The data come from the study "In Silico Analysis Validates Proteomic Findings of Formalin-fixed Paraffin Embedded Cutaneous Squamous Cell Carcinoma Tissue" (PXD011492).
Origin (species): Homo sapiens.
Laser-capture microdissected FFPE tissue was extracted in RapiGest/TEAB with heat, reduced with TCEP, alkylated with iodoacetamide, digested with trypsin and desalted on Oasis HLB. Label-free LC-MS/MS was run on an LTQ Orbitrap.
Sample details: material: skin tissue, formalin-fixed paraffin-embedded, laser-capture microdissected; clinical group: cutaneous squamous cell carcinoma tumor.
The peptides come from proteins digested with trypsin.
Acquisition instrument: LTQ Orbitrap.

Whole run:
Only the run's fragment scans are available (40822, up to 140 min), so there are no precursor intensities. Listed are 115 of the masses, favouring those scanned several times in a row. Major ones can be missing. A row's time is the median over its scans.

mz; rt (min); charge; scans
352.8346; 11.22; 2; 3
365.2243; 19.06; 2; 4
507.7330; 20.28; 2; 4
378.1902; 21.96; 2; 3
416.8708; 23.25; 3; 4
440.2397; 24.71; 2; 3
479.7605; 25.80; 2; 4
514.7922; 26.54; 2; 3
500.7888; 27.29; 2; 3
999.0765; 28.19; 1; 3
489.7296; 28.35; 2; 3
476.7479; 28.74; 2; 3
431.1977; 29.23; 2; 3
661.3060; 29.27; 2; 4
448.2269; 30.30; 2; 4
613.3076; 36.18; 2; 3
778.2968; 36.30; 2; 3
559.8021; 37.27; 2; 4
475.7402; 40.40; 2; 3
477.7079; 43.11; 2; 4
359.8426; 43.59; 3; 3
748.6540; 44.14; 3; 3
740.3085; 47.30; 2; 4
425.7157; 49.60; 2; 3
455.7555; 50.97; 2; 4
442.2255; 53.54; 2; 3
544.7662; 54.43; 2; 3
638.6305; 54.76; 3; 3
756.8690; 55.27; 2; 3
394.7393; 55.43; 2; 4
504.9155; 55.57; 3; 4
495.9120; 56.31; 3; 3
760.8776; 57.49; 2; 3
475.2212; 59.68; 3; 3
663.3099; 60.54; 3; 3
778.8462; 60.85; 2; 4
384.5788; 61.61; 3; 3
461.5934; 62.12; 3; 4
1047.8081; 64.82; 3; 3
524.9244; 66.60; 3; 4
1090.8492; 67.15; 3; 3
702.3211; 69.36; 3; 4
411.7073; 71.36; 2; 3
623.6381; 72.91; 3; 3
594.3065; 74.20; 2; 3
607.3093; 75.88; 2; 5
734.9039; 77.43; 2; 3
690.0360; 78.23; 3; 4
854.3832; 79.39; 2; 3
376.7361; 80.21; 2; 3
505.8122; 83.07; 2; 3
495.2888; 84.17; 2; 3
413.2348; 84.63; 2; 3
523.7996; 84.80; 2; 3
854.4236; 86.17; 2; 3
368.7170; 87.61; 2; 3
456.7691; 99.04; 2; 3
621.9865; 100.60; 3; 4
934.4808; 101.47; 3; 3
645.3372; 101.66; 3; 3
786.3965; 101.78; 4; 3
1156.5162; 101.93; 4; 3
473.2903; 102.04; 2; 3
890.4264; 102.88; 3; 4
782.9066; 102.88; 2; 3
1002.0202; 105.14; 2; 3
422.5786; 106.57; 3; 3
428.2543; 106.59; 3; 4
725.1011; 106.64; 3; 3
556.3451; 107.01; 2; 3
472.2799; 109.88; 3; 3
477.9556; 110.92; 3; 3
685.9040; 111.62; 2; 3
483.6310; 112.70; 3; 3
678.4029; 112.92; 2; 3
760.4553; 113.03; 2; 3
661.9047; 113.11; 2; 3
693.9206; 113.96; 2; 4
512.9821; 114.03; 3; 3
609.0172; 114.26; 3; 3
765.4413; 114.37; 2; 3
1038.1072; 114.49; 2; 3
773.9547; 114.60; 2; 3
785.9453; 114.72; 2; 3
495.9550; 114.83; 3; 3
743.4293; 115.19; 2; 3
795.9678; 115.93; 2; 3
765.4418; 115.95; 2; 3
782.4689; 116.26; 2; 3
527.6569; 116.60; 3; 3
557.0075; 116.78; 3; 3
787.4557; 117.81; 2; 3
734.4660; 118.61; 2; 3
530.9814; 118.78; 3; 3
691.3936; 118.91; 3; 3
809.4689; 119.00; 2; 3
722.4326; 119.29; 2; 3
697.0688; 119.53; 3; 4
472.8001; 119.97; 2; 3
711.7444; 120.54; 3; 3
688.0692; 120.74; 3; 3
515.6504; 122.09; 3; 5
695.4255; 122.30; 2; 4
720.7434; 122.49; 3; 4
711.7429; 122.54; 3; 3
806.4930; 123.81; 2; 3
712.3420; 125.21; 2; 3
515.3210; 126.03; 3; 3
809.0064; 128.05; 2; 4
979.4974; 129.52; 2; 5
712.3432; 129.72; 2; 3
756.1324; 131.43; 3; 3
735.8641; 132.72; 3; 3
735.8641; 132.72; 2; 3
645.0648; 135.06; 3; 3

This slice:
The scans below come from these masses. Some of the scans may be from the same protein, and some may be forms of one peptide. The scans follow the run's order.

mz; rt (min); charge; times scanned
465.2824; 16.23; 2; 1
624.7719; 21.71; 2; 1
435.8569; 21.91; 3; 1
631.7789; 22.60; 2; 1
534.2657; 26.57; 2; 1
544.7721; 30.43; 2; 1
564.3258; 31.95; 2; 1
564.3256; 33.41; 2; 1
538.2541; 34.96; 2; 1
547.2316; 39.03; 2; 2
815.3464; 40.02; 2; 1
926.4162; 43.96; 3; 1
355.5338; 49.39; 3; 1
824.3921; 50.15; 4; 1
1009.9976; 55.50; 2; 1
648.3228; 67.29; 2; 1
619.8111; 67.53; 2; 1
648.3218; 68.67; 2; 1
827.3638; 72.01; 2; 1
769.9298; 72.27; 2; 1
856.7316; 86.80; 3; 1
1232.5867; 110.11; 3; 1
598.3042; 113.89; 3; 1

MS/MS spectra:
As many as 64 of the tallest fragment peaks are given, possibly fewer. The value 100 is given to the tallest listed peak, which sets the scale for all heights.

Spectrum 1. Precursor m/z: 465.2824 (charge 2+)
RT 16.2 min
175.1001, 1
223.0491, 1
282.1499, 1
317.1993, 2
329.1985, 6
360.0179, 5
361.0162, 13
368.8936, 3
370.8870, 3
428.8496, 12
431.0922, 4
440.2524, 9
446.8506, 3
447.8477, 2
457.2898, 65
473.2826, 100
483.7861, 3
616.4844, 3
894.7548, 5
Top candidate: unidentified

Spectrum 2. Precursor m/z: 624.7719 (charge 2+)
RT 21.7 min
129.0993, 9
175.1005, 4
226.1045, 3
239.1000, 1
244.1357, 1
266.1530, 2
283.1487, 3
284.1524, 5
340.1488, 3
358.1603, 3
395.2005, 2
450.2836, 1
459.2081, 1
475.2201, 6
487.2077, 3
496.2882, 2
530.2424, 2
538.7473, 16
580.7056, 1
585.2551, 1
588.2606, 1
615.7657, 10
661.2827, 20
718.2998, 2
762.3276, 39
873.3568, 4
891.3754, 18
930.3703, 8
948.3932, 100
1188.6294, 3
Top candidate: GDKGETGEQGDR (0.99)
Protein: Collagen alpha-1(I) chain (COL1A1, P02452)
Assignments:
ion	m/z
y4	475.2201
y6 +GE	661.2827
y7 +T	762.3276
y8 +E	891.3754
y9 +G	948.3932
y10(2+) +K	538.7473
b5	487.2077
b6 +T	588.2606
y8-H2O	873.3568
y9-H2O	930.3703
y10-NH3(2+)	530.2424
p-H2O(2+)	615.7657

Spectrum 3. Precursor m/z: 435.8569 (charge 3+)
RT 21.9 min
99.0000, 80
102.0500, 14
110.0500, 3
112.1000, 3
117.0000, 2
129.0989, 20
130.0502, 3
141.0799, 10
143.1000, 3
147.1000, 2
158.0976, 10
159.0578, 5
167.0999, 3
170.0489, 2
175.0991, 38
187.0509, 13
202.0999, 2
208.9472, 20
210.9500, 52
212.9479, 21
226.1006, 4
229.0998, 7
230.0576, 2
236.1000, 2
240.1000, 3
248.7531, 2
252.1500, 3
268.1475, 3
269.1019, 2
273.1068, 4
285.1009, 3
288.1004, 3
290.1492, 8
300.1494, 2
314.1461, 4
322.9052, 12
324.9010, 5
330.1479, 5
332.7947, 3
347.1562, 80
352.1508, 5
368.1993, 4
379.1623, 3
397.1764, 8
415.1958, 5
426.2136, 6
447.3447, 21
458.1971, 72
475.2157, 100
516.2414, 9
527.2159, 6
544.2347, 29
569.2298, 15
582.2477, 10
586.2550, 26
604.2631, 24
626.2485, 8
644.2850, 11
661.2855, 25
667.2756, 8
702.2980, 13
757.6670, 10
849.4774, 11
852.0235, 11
Top candidate: [Carbamidomethyl]-GDKGETGEQGDR (0.35)
Protein: Collagen alpha-1(I) chain (COL1A1, P02452), if the peptide is right
Assignments:
ion	m/z
y2 +DR	290.1492
y5 +EQG	604.2631
y6 +G	661.2855
b4	415.1958
b5 +E	544.2347
b7 +TG	702.2980
y4-NH3	458.1971
y5-H2O	586.2550
b4-H2O	397.1764
b5-NH3	527.2159
b6-H2O(2+)	314.1461
a5	516.2414

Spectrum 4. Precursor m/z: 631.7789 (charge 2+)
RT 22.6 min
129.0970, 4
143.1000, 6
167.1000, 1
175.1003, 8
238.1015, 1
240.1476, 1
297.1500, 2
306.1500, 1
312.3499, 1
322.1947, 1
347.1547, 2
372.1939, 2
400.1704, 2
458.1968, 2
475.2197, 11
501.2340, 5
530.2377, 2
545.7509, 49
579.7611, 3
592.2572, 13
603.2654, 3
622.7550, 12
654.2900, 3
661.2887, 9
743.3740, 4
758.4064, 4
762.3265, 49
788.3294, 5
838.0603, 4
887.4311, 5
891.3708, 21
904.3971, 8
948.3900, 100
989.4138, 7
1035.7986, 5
Top candidate: not identified

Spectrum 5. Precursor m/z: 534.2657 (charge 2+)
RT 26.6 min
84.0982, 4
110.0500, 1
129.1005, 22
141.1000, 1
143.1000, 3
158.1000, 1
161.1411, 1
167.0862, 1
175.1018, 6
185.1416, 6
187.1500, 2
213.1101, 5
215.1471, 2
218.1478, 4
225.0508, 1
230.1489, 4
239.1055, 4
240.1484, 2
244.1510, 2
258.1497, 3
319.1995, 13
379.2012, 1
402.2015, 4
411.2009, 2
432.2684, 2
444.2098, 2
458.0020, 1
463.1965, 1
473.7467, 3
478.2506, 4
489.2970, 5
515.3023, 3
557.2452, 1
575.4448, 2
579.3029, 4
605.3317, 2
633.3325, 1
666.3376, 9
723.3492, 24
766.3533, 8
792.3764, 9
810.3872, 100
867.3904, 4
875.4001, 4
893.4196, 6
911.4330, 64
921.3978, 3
Top candidate: [Carbamidomethyl]-VTSGSTTTTR (0.90)
Protein: Fibrinogen alpha chain (FGA, P02671)
Assignments:
ion	m/z
y4	478.2506
y5 +T	579.3029
y6 +S	666.3376
y7 +G	723.3492
y8 +S	810.3872
y9 +T	911.4330
b2 +[Carbamidomethyl]-VT	258.1497
b4 +SG	402.2015
b8	792.3764
b9 +T	893.4196
b9-H2O	875.4001
a1	129.1005
a2	230.1489

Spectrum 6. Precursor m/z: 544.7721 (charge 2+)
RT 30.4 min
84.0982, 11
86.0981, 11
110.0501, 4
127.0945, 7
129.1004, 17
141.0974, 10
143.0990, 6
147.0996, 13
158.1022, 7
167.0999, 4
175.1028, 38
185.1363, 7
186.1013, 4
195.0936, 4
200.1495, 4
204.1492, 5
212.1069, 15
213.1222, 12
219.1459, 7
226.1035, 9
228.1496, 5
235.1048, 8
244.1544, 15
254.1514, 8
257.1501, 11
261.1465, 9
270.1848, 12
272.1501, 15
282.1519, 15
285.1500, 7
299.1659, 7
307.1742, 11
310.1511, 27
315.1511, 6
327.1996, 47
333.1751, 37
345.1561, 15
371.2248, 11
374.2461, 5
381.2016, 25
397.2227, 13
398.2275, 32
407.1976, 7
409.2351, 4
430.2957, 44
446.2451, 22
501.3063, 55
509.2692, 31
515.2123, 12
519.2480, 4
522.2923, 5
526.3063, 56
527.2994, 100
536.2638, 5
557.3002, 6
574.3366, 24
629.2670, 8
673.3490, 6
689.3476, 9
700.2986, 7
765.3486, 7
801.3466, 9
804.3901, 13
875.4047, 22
Top candidate: [Carbamidomethyl]-RADDNATIR (0.35)
Protein: Eukaryotic translation initiation factor 3 subunit G (EIF3G, O75821), if the peptide is right
Assignments:
ion	m/z
y5	574.3366
y6 +D	689.3476
y7 +D	804.3901
y8 +A	875.4047
b4	515.2123
b5 +N	629.2670
b6 +A	700.2986
b7 +T	801.3466
y5-NH3	557.3002
p-NH3(2+)	536.2638
imm(L/I)	86.0981

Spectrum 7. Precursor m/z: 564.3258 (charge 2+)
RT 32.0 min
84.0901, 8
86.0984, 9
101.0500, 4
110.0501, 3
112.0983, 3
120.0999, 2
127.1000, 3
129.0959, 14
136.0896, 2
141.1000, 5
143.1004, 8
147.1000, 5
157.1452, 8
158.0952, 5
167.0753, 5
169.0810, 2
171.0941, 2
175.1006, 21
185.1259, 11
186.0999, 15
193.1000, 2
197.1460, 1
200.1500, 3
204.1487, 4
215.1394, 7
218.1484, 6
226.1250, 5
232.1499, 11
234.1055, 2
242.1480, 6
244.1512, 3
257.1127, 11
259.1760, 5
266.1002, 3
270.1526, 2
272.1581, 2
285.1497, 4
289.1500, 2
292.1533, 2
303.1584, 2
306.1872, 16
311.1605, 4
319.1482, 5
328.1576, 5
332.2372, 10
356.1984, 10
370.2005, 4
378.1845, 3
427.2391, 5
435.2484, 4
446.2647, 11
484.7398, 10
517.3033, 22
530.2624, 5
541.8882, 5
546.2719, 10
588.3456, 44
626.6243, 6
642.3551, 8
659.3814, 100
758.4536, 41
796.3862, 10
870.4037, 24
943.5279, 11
Top candidate: IAGQVAAANK[Carbamidomethyl]K (0.70)
Protein: Small ribosomal subunit protein eS19 (RPS19, P39019), if the peptide is right
Assignments:
ion	m/z
y3 +NK[Carbamidomethyl]K	446.2647
y4 +A	517.3033
y5 +A	588.3456
y6 +A	659.3814
y7 +V	758.4536
y9 +GQ	943.5279
b2 +IA	185.1259
b3 +G	242.1480
b4 +Q	370.2005
y6-NH3	642.3551
y8-NH3(2+)	435.2484
AAAN internal	328.1576
imm(L/I)	86.0984

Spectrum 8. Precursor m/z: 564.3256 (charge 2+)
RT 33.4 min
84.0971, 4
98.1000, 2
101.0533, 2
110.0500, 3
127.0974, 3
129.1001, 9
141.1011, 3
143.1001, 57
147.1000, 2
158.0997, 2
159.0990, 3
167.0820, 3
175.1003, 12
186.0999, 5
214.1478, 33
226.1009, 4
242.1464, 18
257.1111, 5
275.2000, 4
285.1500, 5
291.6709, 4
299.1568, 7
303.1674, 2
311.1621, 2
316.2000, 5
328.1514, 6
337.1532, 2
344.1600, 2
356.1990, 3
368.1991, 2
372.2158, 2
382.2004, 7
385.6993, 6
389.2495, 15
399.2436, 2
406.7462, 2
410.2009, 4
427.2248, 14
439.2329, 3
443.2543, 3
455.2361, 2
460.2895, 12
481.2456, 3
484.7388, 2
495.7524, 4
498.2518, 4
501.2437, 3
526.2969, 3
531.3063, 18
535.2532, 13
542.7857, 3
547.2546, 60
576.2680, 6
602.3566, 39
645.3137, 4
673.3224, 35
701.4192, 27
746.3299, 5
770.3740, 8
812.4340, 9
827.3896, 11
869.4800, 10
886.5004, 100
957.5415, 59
Top candidate: [Carbamidomethyl]-IAGQVAAANKK (0.85)
Protein: Small ribosomal subunit protein eS19 (RPS19, P39019)
Assignments:
ion	m/z
y2 +KK	275.2000
y3 +N	389.2495
y4 +A	460.2895
y6 +AA	602.3566
y7 +V	701.4192
y9 +GQ	886.5004
y10 +A	957.5415
b2 +[Carbamidomethyl]-IA	242.1464
b4 +GQ	427.2248
b5 +V	526.2969
y1-H2O	129.1001
y3-NH3	372.2158
y4-NH3	443.2543
y9-NH3	869.4800
b4-NH3	410.2009

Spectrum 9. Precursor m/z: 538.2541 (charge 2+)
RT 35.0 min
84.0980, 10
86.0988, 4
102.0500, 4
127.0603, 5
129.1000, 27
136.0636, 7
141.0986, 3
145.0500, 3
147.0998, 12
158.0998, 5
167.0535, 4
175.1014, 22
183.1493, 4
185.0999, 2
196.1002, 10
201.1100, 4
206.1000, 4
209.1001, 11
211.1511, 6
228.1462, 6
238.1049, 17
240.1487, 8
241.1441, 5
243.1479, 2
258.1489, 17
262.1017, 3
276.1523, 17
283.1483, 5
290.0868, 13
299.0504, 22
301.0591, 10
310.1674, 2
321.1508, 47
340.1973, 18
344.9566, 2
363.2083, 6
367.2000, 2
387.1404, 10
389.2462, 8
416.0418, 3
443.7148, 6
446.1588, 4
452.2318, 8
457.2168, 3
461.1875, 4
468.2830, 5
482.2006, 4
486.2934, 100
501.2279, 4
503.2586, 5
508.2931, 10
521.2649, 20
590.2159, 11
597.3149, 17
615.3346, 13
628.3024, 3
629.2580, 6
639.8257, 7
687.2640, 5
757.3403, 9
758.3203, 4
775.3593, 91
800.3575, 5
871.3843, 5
Top candidate: [Carbamidomethyl]-DKC[Carbamidomethyl]EPLEK (0.85)
Protein: Alpha-1-acid glycoprotein 1 (ORM1, P02763) (or a close relative)
Assignments:
ion	m/z
y2 +EK	276.1523
y3 +L	389.2462
y4 +P	486.2934
y5 +E	615.3346
y6 +C[Carbamidomethyl]	775.3593
y7(2+) +K	452.2318
b3 +[Carbamidomethyl]-DKC[Carbamidomethyl]	461.1875
b4 +E	590.2159
b5 +P	687.2640
b6 +L	800.3575
y1-H2O	129.1000
y2-H2O	258.1489
y4-H2O	468.2830
y5-H2O	597.3149
y6-H2O	757.3403
y7-NH3(2+)	443.7148
imm(L/I)	86.0988

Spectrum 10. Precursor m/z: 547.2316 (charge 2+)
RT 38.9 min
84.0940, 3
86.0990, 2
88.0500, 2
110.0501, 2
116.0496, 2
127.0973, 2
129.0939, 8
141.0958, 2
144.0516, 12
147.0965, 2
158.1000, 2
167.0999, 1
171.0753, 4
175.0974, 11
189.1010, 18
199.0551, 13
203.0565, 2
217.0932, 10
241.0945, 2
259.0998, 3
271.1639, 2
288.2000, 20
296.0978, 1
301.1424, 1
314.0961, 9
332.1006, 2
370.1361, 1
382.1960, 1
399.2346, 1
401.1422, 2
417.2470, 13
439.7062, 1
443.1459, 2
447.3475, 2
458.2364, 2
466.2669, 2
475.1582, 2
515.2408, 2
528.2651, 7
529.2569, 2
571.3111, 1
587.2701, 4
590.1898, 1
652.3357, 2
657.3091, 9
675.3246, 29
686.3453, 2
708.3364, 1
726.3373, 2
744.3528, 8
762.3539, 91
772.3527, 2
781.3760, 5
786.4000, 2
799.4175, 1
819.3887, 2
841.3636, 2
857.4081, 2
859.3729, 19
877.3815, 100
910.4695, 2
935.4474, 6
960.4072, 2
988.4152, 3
Top candidate: DTDSEEEIR (0.99)
Protein: Calmodulin-1 (CALM1, P0DP23)
Assignments:
ion	m/z
y2 +IR	288.2000
y5 +EEE	675.3246
y6 +S	762.3539
y7 +D	877.3815
y3-H2O	399.2346
y4-NH3	529.2569
y5-H2O	657.3091
y7-H2O	859.3729
b3-H2O	314.0961

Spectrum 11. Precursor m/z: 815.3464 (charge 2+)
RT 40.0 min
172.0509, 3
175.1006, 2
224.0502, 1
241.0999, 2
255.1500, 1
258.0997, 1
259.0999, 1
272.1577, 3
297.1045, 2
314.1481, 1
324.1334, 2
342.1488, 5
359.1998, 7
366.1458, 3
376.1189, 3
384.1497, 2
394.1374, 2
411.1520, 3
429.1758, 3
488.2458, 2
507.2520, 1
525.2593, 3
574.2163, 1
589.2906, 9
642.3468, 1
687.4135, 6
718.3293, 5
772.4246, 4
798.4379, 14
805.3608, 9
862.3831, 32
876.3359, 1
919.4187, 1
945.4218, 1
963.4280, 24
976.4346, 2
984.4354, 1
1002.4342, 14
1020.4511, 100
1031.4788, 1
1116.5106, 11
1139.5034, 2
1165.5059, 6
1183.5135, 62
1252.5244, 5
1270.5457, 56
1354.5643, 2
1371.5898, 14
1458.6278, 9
Top candidate: unknown

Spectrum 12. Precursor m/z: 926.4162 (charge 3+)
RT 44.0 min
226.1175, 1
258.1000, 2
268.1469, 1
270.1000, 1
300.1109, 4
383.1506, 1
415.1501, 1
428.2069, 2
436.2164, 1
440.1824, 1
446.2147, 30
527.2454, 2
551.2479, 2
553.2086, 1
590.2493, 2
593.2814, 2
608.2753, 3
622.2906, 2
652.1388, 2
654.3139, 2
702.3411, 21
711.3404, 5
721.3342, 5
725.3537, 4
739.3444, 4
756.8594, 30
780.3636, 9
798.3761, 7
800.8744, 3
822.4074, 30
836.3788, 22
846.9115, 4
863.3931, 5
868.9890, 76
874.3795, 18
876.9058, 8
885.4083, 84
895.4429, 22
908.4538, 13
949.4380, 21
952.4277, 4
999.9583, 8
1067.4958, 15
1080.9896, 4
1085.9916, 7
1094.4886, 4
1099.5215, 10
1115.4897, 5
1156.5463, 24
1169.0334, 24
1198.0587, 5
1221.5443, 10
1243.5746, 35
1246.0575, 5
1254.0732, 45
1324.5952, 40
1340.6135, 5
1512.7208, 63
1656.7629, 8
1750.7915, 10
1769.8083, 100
Top candidate: DGPP[Oxidation]GPAGNTGAP[Oxidation]GSP[Oxidation]GVSGPKGDAGQP[Oxidation]GEK (0.40)
Protein: Collagen alpha-1(III) chain (COL3A1, P02461), if the peptide is right
Assignments:
ion	m/z
y4	446.2147
y7 +AGQ	702.3411
y9 +GD	874.3795
y11 +PK	1099.5215
y12 +G	1156.5463
y13 +S	1243.5746
y13(2+)	622.2906
y16 +P[Oxidation]GV	1512.7208
y16(2+)	756.8594
y18 +GS	1656.7629
y19 +P[Oxidation]	1769.8083
y19(2+)	885.4083
y21(2+) +GA	949.4380
y22(2+) +T	999.9583
y27(2+)	1198.0587
b4	383.1506
b22(2+)	952.4277
y4-H2O	428.2069
y19-NH3(2+)	876.9058
y28-NH3(2+)	1246.0575
b7-H2O	590.2493
GPA internal	226.1175
PP[Oxidation]GPA internal	436.2164

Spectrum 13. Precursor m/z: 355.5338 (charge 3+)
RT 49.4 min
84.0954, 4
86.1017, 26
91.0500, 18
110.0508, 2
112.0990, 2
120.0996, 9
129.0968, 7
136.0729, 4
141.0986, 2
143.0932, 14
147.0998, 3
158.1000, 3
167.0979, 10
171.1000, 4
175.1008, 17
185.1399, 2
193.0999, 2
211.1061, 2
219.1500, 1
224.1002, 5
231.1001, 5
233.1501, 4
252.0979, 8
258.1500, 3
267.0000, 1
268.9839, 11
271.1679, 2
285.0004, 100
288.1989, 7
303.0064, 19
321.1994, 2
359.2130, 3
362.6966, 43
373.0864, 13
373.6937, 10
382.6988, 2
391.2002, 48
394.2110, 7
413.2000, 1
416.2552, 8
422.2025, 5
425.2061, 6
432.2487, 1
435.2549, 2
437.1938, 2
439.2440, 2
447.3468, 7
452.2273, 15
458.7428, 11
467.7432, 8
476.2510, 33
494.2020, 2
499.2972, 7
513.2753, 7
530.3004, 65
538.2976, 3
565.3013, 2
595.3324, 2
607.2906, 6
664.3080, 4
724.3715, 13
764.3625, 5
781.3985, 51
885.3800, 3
Top candidate: LGLGH[Carbamidomethyl]NQIR (0.90)
Protein: Biglycan (BGN, P21810)
Assignments:
ion	m/z
y2 +IR	288.1989
y3 +Q	416.2552
y4 +N	530.3004
y5 +H[Carbamidomethyl]	724.3715
y5(2+)	362.6966
y6 +G	781.3985
y6(2+)	391.2002
y8(2+) +GL	476.2510
y2-NH3	271.1679
y4-NH3	513.2753
y6-NH3	764.3625
y8-NH3(2+)	467.7432
GH[Carbamidomethyl]NQ internal	494.2020

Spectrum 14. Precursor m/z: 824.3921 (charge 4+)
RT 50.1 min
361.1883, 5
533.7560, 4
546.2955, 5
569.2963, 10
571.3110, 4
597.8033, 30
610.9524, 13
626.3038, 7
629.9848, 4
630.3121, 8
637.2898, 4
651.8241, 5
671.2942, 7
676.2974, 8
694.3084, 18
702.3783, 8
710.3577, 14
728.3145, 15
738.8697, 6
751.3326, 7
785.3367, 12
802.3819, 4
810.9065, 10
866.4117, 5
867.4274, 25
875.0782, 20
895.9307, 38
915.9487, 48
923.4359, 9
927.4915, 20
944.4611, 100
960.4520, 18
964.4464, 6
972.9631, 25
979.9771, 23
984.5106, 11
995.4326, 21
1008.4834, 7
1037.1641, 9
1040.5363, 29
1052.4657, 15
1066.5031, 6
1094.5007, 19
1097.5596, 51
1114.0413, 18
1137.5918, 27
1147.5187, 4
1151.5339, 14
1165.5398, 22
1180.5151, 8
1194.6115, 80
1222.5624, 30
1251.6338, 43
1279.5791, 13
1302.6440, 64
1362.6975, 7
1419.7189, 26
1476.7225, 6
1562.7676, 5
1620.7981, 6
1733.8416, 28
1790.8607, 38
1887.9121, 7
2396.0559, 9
Top candidate: no reliable match

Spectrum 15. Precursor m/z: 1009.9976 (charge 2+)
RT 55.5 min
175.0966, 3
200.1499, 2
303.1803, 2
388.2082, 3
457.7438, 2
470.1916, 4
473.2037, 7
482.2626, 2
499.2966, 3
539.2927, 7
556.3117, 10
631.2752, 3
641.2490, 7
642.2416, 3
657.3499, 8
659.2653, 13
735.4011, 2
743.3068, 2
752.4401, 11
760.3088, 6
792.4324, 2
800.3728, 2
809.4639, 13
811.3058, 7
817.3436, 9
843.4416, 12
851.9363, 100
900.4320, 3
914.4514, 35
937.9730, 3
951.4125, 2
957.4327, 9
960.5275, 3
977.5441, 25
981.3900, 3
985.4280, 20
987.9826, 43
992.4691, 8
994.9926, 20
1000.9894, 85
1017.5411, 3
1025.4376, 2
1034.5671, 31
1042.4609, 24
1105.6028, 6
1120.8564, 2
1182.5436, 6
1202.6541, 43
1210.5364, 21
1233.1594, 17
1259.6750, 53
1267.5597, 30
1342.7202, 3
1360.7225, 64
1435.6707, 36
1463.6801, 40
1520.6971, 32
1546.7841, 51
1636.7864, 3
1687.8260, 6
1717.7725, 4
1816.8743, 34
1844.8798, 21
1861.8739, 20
Top candidate: [Carbamidomethyl]-SGDRGETGPAGPAGPVGPVGAR (0.70)
Protein: Collagen alpha-1(I) chain (COL1A1, P02452), if the peptide is right
Assignments:
ion	m/z
y3 +GAR	303.1803
y5 +PV	499.2966
y6 +G	556.3117
y8 +PV	752.4401
y9 +G	809.4639
y11 +PA	977.5441
y12 +G	1034.5671
y13 +A	1105.6028
y14 +P	1202.6541
y15 +G	1259.6750
y16 +T	1360.7225
y18 +GE	1546.7841
y19(2+) +R	851.9363
y21(2+) +GD	937.9730
b4	473.2037
b6 +GE	659.2653
b7 +T	760.3088
b8 +G	817.3436
b10 +PA	985.4280
b11 +G	1042.4609
b13 +PA	1210.5364
b14 +G	1267.5597
b16 +PV	1463.6801
b17 +G	1520.6971
b21	1844.8798
y5-NH3	482.2626
y6-NH3	539.2927
y8-NH3	735.4011
y9-NH3	792.4324
y11-NH3	960.5275
y12-NH3	1017.5411
y16-H2O	1342.7202
y19-NH3(2+)	843.4416
b6-NH3	642.2416
b18-H2O(2+)	800.3728
a6	631.2752
a10	957.4327
a13	1182.5436
a21	1816.8743
p-H2O(2+)	1000.9894

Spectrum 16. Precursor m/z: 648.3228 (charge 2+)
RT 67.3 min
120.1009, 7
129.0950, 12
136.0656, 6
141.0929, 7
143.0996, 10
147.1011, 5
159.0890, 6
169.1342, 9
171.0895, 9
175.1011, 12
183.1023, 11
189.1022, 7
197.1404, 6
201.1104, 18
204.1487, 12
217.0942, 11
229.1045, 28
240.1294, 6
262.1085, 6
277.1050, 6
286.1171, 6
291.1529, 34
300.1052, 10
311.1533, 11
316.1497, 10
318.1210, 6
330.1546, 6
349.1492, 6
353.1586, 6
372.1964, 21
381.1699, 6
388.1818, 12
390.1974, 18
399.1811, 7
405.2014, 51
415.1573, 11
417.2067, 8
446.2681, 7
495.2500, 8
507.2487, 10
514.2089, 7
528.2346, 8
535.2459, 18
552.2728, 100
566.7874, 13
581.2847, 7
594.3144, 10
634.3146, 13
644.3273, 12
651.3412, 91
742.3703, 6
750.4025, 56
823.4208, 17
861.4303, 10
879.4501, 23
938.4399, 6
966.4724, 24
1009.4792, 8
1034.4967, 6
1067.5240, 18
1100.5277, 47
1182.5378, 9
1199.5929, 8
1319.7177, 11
Top candidate: not identified

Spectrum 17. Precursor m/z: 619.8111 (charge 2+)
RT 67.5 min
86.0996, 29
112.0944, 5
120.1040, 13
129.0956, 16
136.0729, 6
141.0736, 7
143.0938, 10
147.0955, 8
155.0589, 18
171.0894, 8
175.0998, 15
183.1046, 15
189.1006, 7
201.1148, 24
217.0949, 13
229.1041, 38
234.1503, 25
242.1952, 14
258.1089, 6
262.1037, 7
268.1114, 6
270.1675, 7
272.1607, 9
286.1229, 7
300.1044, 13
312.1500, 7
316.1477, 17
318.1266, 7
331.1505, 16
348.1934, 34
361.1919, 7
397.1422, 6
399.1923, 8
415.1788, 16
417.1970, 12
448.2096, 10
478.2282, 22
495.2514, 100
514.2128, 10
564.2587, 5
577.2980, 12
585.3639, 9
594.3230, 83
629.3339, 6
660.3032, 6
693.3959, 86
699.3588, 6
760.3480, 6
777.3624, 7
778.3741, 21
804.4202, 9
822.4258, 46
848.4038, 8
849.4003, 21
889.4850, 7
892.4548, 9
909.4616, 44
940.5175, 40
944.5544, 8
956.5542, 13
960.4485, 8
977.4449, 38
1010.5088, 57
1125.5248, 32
Top candidate: LDTSEVVFNSK (0.99)
Protein: Galectin-7 (LGALS7, P47929)
Assignments:
ion	m/z
y3 +NSK	348.1934
y4 +F	495.2514
y5 +V	594.3230
y6 +V	693.3959
y7 +E	822.4258
y8 +S	909.4616
y9 +T	1010.5088
y10 +D	1125.5248
b4	417.1970
y4-NH3	478.2282
y5-NH3	577.2980
y7-H2O	804.4202
y8-NH3	892.4548
b3-H2O	312.1500
b4-H2O	399.1923
SEV internal	316.1477
TSE internal	318.1266

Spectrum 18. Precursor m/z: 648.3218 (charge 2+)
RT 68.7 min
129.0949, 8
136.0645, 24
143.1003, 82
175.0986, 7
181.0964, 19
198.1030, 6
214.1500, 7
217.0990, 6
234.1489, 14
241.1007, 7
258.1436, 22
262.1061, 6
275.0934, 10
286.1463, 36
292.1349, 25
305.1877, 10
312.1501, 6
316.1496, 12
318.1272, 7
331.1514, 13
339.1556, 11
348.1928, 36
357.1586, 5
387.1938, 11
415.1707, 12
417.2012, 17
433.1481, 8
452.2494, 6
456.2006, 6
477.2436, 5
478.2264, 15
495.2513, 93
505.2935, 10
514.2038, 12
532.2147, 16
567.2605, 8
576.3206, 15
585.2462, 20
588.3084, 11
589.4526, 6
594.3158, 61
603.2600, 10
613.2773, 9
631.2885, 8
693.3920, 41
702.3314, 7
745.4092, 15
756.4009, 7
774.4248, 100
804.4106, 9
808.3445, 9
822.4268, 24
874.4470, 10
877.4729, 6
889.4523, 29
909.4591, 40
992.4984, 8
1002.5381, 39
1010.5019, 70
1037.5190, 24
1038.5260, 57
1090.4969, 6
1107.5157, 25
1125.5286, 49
Against scan 17, the neutral mass is about 57.02 Da heavier. Recurring here: scan 17's y3, y4, y5, y6, y7, y8, y9 and y10.
Top candidate: [Carbamidomethyl]-LDTSEVVFNSK (0.90)
Protein: Galectin-7 (LGALS7, P47929)
Assignments:
ion	m/z
y2 +SK	234.1489
y3 +N	348.1928
y4 +F	495.2513
y5 +V	594.3158
y6 +V	693.3920
y7 +E	822.4268
y8 +S	909.4591
y9 +T	1010.5019
y10 +D	1125.5286
b3 +[Carbamidomethyl]-LDT	387.1938
b5 +SE	603.2600
b6 +V	702.3314
y4-H2O	477.2436
y4-NH3	478.2264
y5-H2O	576.3206
y7-H2O	804.4106
y9-H2O	992.4984
y10-H2O	1107.5157
b4-H2O	456.2006
b5-H2O	585.2462
a2	258.1436
SEV internal	316.1496
TSE internal	318.1272

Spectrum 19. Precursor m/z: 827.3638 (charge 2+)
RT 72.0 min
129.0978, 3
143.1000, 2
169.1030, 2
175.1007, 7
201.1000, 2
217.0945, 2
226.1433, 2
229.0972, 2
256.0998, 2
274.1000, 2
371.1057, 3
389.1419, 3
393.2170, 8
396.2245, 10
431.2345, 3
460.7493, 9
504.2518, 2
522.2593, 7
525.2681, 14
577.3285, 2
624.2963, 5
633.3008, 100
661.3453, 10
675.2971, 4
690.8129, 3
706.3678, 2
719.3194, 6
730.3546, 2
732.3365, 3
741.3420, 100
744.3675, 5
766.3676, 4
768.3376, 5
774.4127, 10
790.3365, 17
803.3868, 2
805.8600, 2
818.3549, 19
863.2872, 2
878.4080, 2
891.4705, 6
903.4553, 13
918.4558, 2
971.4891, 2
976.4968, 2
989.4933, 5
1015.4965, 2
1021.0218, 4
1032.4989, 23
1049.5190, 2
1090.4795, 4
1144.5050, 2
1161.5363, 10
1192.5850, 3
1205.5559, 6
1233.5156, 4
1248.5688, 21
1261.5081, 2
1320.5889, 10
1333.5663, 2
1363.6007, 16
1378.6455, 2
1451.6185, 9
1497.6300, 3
Top candidate: [Carbamidomethyl]-DTDSEEEIREAFR (0.85); else D[Carbamidomethyl]TDSEEEIREAFR (0.05)
Same sequence; the site is what is uncertain.
Protein: Calmodulin-1 (CALM1, P0DP23)
Assignments (best match):
ion	m/z
y3 +AFR	393.2170
y4 +E	522.2593
y6(2+) +IR	396.2245
y7(2+) +E	460.7493
y8 +E	1049.5190
y8(2+)	525.2681
y10(2+) +SE	633.3008
y11(2+) +D	690.8129
y12(2+) +T	741.3420
b2 +[Carbamidomethyl]-DT	274.1000
b7	863.2872
b10 +IRE	1261.5081
y4-H2O	504.2518
y5-NH3	661.3453
y6-NH3	774.4127
y7-NH3	903.4553
y8-NH3	1032.4989
y9-NH3	1161.5363
y10-NH3	1248.5688
y10-H2O(2+)	624.2963
y11-NH3	1363.6007
y12-H2O(2+)	732.3365
p-H2O(2+)	818.3549

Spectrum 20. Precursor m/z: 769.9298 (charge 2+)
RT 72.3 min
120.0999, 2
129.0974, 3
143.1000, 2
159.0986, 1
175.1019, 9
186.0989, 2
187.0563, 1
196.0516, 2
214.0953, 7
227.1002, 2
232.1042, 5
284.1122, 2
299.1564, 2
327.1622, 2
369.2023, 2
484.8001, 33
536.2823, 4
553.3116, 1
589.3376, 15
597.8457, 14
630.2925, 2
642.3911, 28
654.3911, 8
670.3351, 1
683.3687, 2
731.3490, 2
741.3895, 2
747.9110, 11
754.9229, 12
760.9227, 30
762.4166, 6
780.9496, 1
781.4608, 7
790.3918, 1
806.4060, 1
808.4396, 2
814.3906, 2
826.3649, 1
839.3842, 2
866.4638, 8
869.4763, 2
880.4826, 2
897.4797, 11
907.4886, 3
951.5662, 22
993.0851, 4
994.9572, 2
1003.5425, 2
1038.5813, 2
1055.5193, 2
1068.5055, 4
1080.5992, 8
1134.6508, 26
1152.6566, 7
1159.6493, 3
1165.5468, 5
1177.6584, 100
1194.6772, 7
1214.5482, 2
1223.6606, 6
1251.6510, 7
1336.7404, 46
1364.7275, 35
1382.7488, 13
Top candidate: [Carbamidomethyl]-SSLPEGIRPGTVLR (0.55)
Protein: Galectin-7 (LGALS7, P47929), if the peptide is right
Assignments:
ion	m/z
y6	642.3911
y9(2+) +GIR	484.8001
y11 +PE	1194.6772
y11(2+)	597.8457
y12(2+) +L	654.3911
b7	741.3895
b8 +R	897.4797
b12	1251.6510
b13 +L	1364.7275
y7-NH3	781.4608
y9-NH3	951.5662
y10-NH3	1080.5992
y11-NH3	1177.6584
y11-NH3(2+)	589.3376
b3-H2O	327.1622
a8	869.4763
a12	1223.6606
a13	1336.7404
p-H2O(2+)	760.9227
PE internal	227.1002

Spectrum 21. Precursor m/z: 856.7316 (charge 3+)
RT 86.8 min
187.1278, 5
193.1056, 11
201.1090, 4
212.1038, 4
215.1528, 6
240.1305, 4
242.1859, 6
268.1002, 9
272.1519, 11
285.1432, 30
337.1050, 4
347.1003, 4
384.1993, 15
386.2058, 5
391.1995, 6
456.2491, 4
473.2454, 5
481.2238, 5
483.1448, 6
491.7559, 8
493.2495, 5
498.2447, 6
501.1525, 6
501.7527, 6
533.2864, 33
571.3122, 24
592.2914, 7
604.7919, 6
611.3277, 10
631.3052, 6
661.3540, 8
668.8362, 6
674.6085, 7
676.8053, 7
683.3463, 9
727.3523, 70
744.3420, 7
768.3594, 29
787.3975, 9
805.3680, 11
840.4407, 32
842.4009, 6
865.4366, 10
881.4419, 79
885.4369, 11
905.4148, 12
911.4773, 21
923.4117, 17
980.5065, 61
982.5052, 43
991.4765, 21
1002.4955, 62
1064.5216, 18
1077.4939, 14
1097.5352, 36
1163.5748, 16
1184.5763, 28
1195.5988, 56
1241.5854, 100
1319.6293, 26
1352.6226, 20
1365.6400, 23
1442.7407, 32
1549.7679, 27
Top candidate: FHVNLLC[Carbamidomethyl]GEEQGSDAALH[Carbamidomethyl]FNPR (0.90)
Protein: Galectin-7 (LGALS7, P47929)
Assignments:
ion	m/z
y3 +NPR	386.2058
y4 +F	533.2864
y5 +H[Carbamidomethyl]	727.3523
y6 +L	840.4407
y7 +A	911.4773
y7(2+)	456.2491
y8 +A	982.5052
y8(2+)	491.7559
y9 +D	1097.5352
y10 +S	1184.5763
y11 +G	1241.5854
b3 +FHV	384.1993
b4 +N	498.2447
b5 +L	611.3277
y12-NH3	1352.6226
y12-NH3(2+)	676.8053
y14-H2O(2+)	805.3680
b4-NH3	481.2238
C[Carbamidomethyl]GE internal	347.1003

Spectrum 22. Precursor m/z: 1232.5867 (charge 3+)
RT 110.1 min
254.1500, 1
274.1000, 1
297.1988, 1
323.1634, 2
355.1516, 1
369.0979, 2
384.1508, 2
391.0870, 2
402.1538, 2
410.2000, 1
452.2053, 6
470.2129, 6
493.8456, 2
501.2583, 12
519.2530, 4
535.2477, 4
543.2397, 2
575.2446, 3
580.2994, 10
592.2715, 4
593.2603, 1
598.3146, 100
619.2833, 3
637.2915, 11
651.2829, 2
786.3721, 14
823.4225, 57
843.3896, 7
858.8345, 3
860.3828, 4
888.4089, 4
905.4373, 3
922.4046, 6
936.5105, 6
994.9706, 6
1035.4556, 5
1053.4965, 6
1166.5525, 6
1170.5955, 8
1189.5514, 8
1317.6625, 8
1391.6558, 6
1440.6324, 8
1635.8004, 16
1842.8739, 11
Top candidate: no reliable match

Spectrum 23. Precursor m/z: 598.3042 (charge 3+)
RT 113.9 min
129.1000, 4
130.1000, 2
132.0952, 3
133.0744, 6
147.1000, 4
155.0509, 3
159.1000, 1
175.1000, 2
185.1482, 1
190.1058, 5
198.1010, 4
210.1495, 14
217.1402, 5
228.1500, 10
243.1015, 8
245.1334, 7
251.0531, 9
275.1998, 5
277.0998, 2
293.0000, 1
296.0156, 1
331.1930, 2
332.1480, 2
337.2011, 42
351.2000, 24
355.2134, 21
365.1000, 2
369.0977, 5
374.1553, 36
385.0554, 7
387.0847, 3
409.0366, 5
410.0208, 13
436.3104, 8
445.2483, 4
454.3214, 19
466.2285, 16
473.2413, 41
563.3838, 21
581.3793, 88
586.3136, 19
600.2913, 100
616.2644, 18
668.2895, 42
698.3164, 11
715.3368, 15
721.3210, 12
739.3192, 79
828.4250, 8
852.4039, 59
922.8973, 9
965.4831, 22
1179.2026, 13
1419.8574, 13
Top candidate: [Carbamidomethyl]-GQPFEVLIIASDDGFK (0.70)
Protein: Galectin-7 (LGALS7, P47929), if the peptide is right
Assignments:
ion	m/z
y3 +GFK	351.2000
y4 +D	466.2285
y6 +SD	668.2895
y7 +A	739.3192
y8 +I	852.4039
y9 +I	965.4831
b5	616.2644
b6 +V	715.3368
b7 +L	828.4250
y1-H2O	129.1000
y7-H2O	721.3210
b6-NH3	698.3164

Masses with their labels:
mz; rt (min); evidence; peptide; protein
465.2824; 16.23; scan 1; unknown; -
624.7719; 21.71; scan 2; GDKGETGEQGDR; COL1A1
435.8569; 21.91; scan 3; [Carbamidomethyl]-GDKGETGEQGDR (only a guess); COL1A1, if the peptide is right
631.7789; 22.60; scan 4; unknown; -
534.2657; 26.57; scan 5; [Carbamidomethyl]-VTSGSTTTTR; FGA
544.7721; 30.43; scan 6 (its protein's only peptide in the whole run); [Carbamidomethyl]-RADDNATIR (only a guess); EIF3G, if the peptide is right (rests on one peptide)
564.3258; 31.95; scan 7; IAGQVAAANK[Carbamidomethyl]K (uncertain); RPS19, if the peptide is right
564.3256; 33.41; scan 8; [Carbamidomethyl]-IAGQVAAANKK; RPS19
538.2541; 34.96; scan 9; [Carbamidomethyl]-DKC[Carbamidomethyl]EPLEK; ORM1 (or a close relative)
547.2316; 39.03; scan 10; DTDSEEEIR; CALM1
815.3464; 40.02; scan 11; unknown; -
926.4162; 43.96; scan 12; DGPP[Oxidation]GPAGNTGAP[Oxidation]GSP[Oxidation]GVSGPKGDAGQP[Oxidation]GEK (only a guess); COL3A1, if the peptide is right
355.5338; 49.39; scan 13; LGLGH[Carbamidomethyl]NQIR; BGN
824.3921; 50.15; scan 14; unknown; -
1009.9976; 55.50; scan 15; [Carbamidomethyl]-SGDRGETGPAGPAGPVGPVGAR (uncertain); COL1A1, if the peptide is right
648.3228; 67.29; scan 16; unknown; -
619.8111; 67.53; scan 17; LDTSEVVFNSK; LGALS7
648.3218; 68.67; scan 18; [Carbamidomethyl]-LDTSEVVFNSK; LGALS7
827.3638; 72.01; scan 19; [Carbamidomethyl]-DTDSEEEIREAFR (site uncertain); CALM1
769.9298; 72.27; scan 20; [Carbamidomethyl]-SSLPEGIRPGTVLR (uncertain); LGALS7, if the peptide is right
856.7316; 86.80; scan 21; FHVNLLC[Carbamidomethyl]GEEQGSDAALH[Carbamidomethyl]FNPR; LGALS7
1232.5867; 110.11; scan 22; unknown; -
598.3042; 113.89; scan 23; [Carbamidomethyl]-GQPFEVLIIASDDGFK (uncertain); LGALS7, if the peptide is right

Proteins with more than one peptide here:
- Scans 10 and 19: 2 peptides of Calmodulin-1 (CALM1, P0DP23). These scans cover residues 79-91 of its 149 residues.
- Scans 17, 18 and 21: 2 peptides of Galectin-7 (LGALS7, P47929). These scans cover residues 33-65 of its 136 residues. Scans 20 and 23 may belong here too.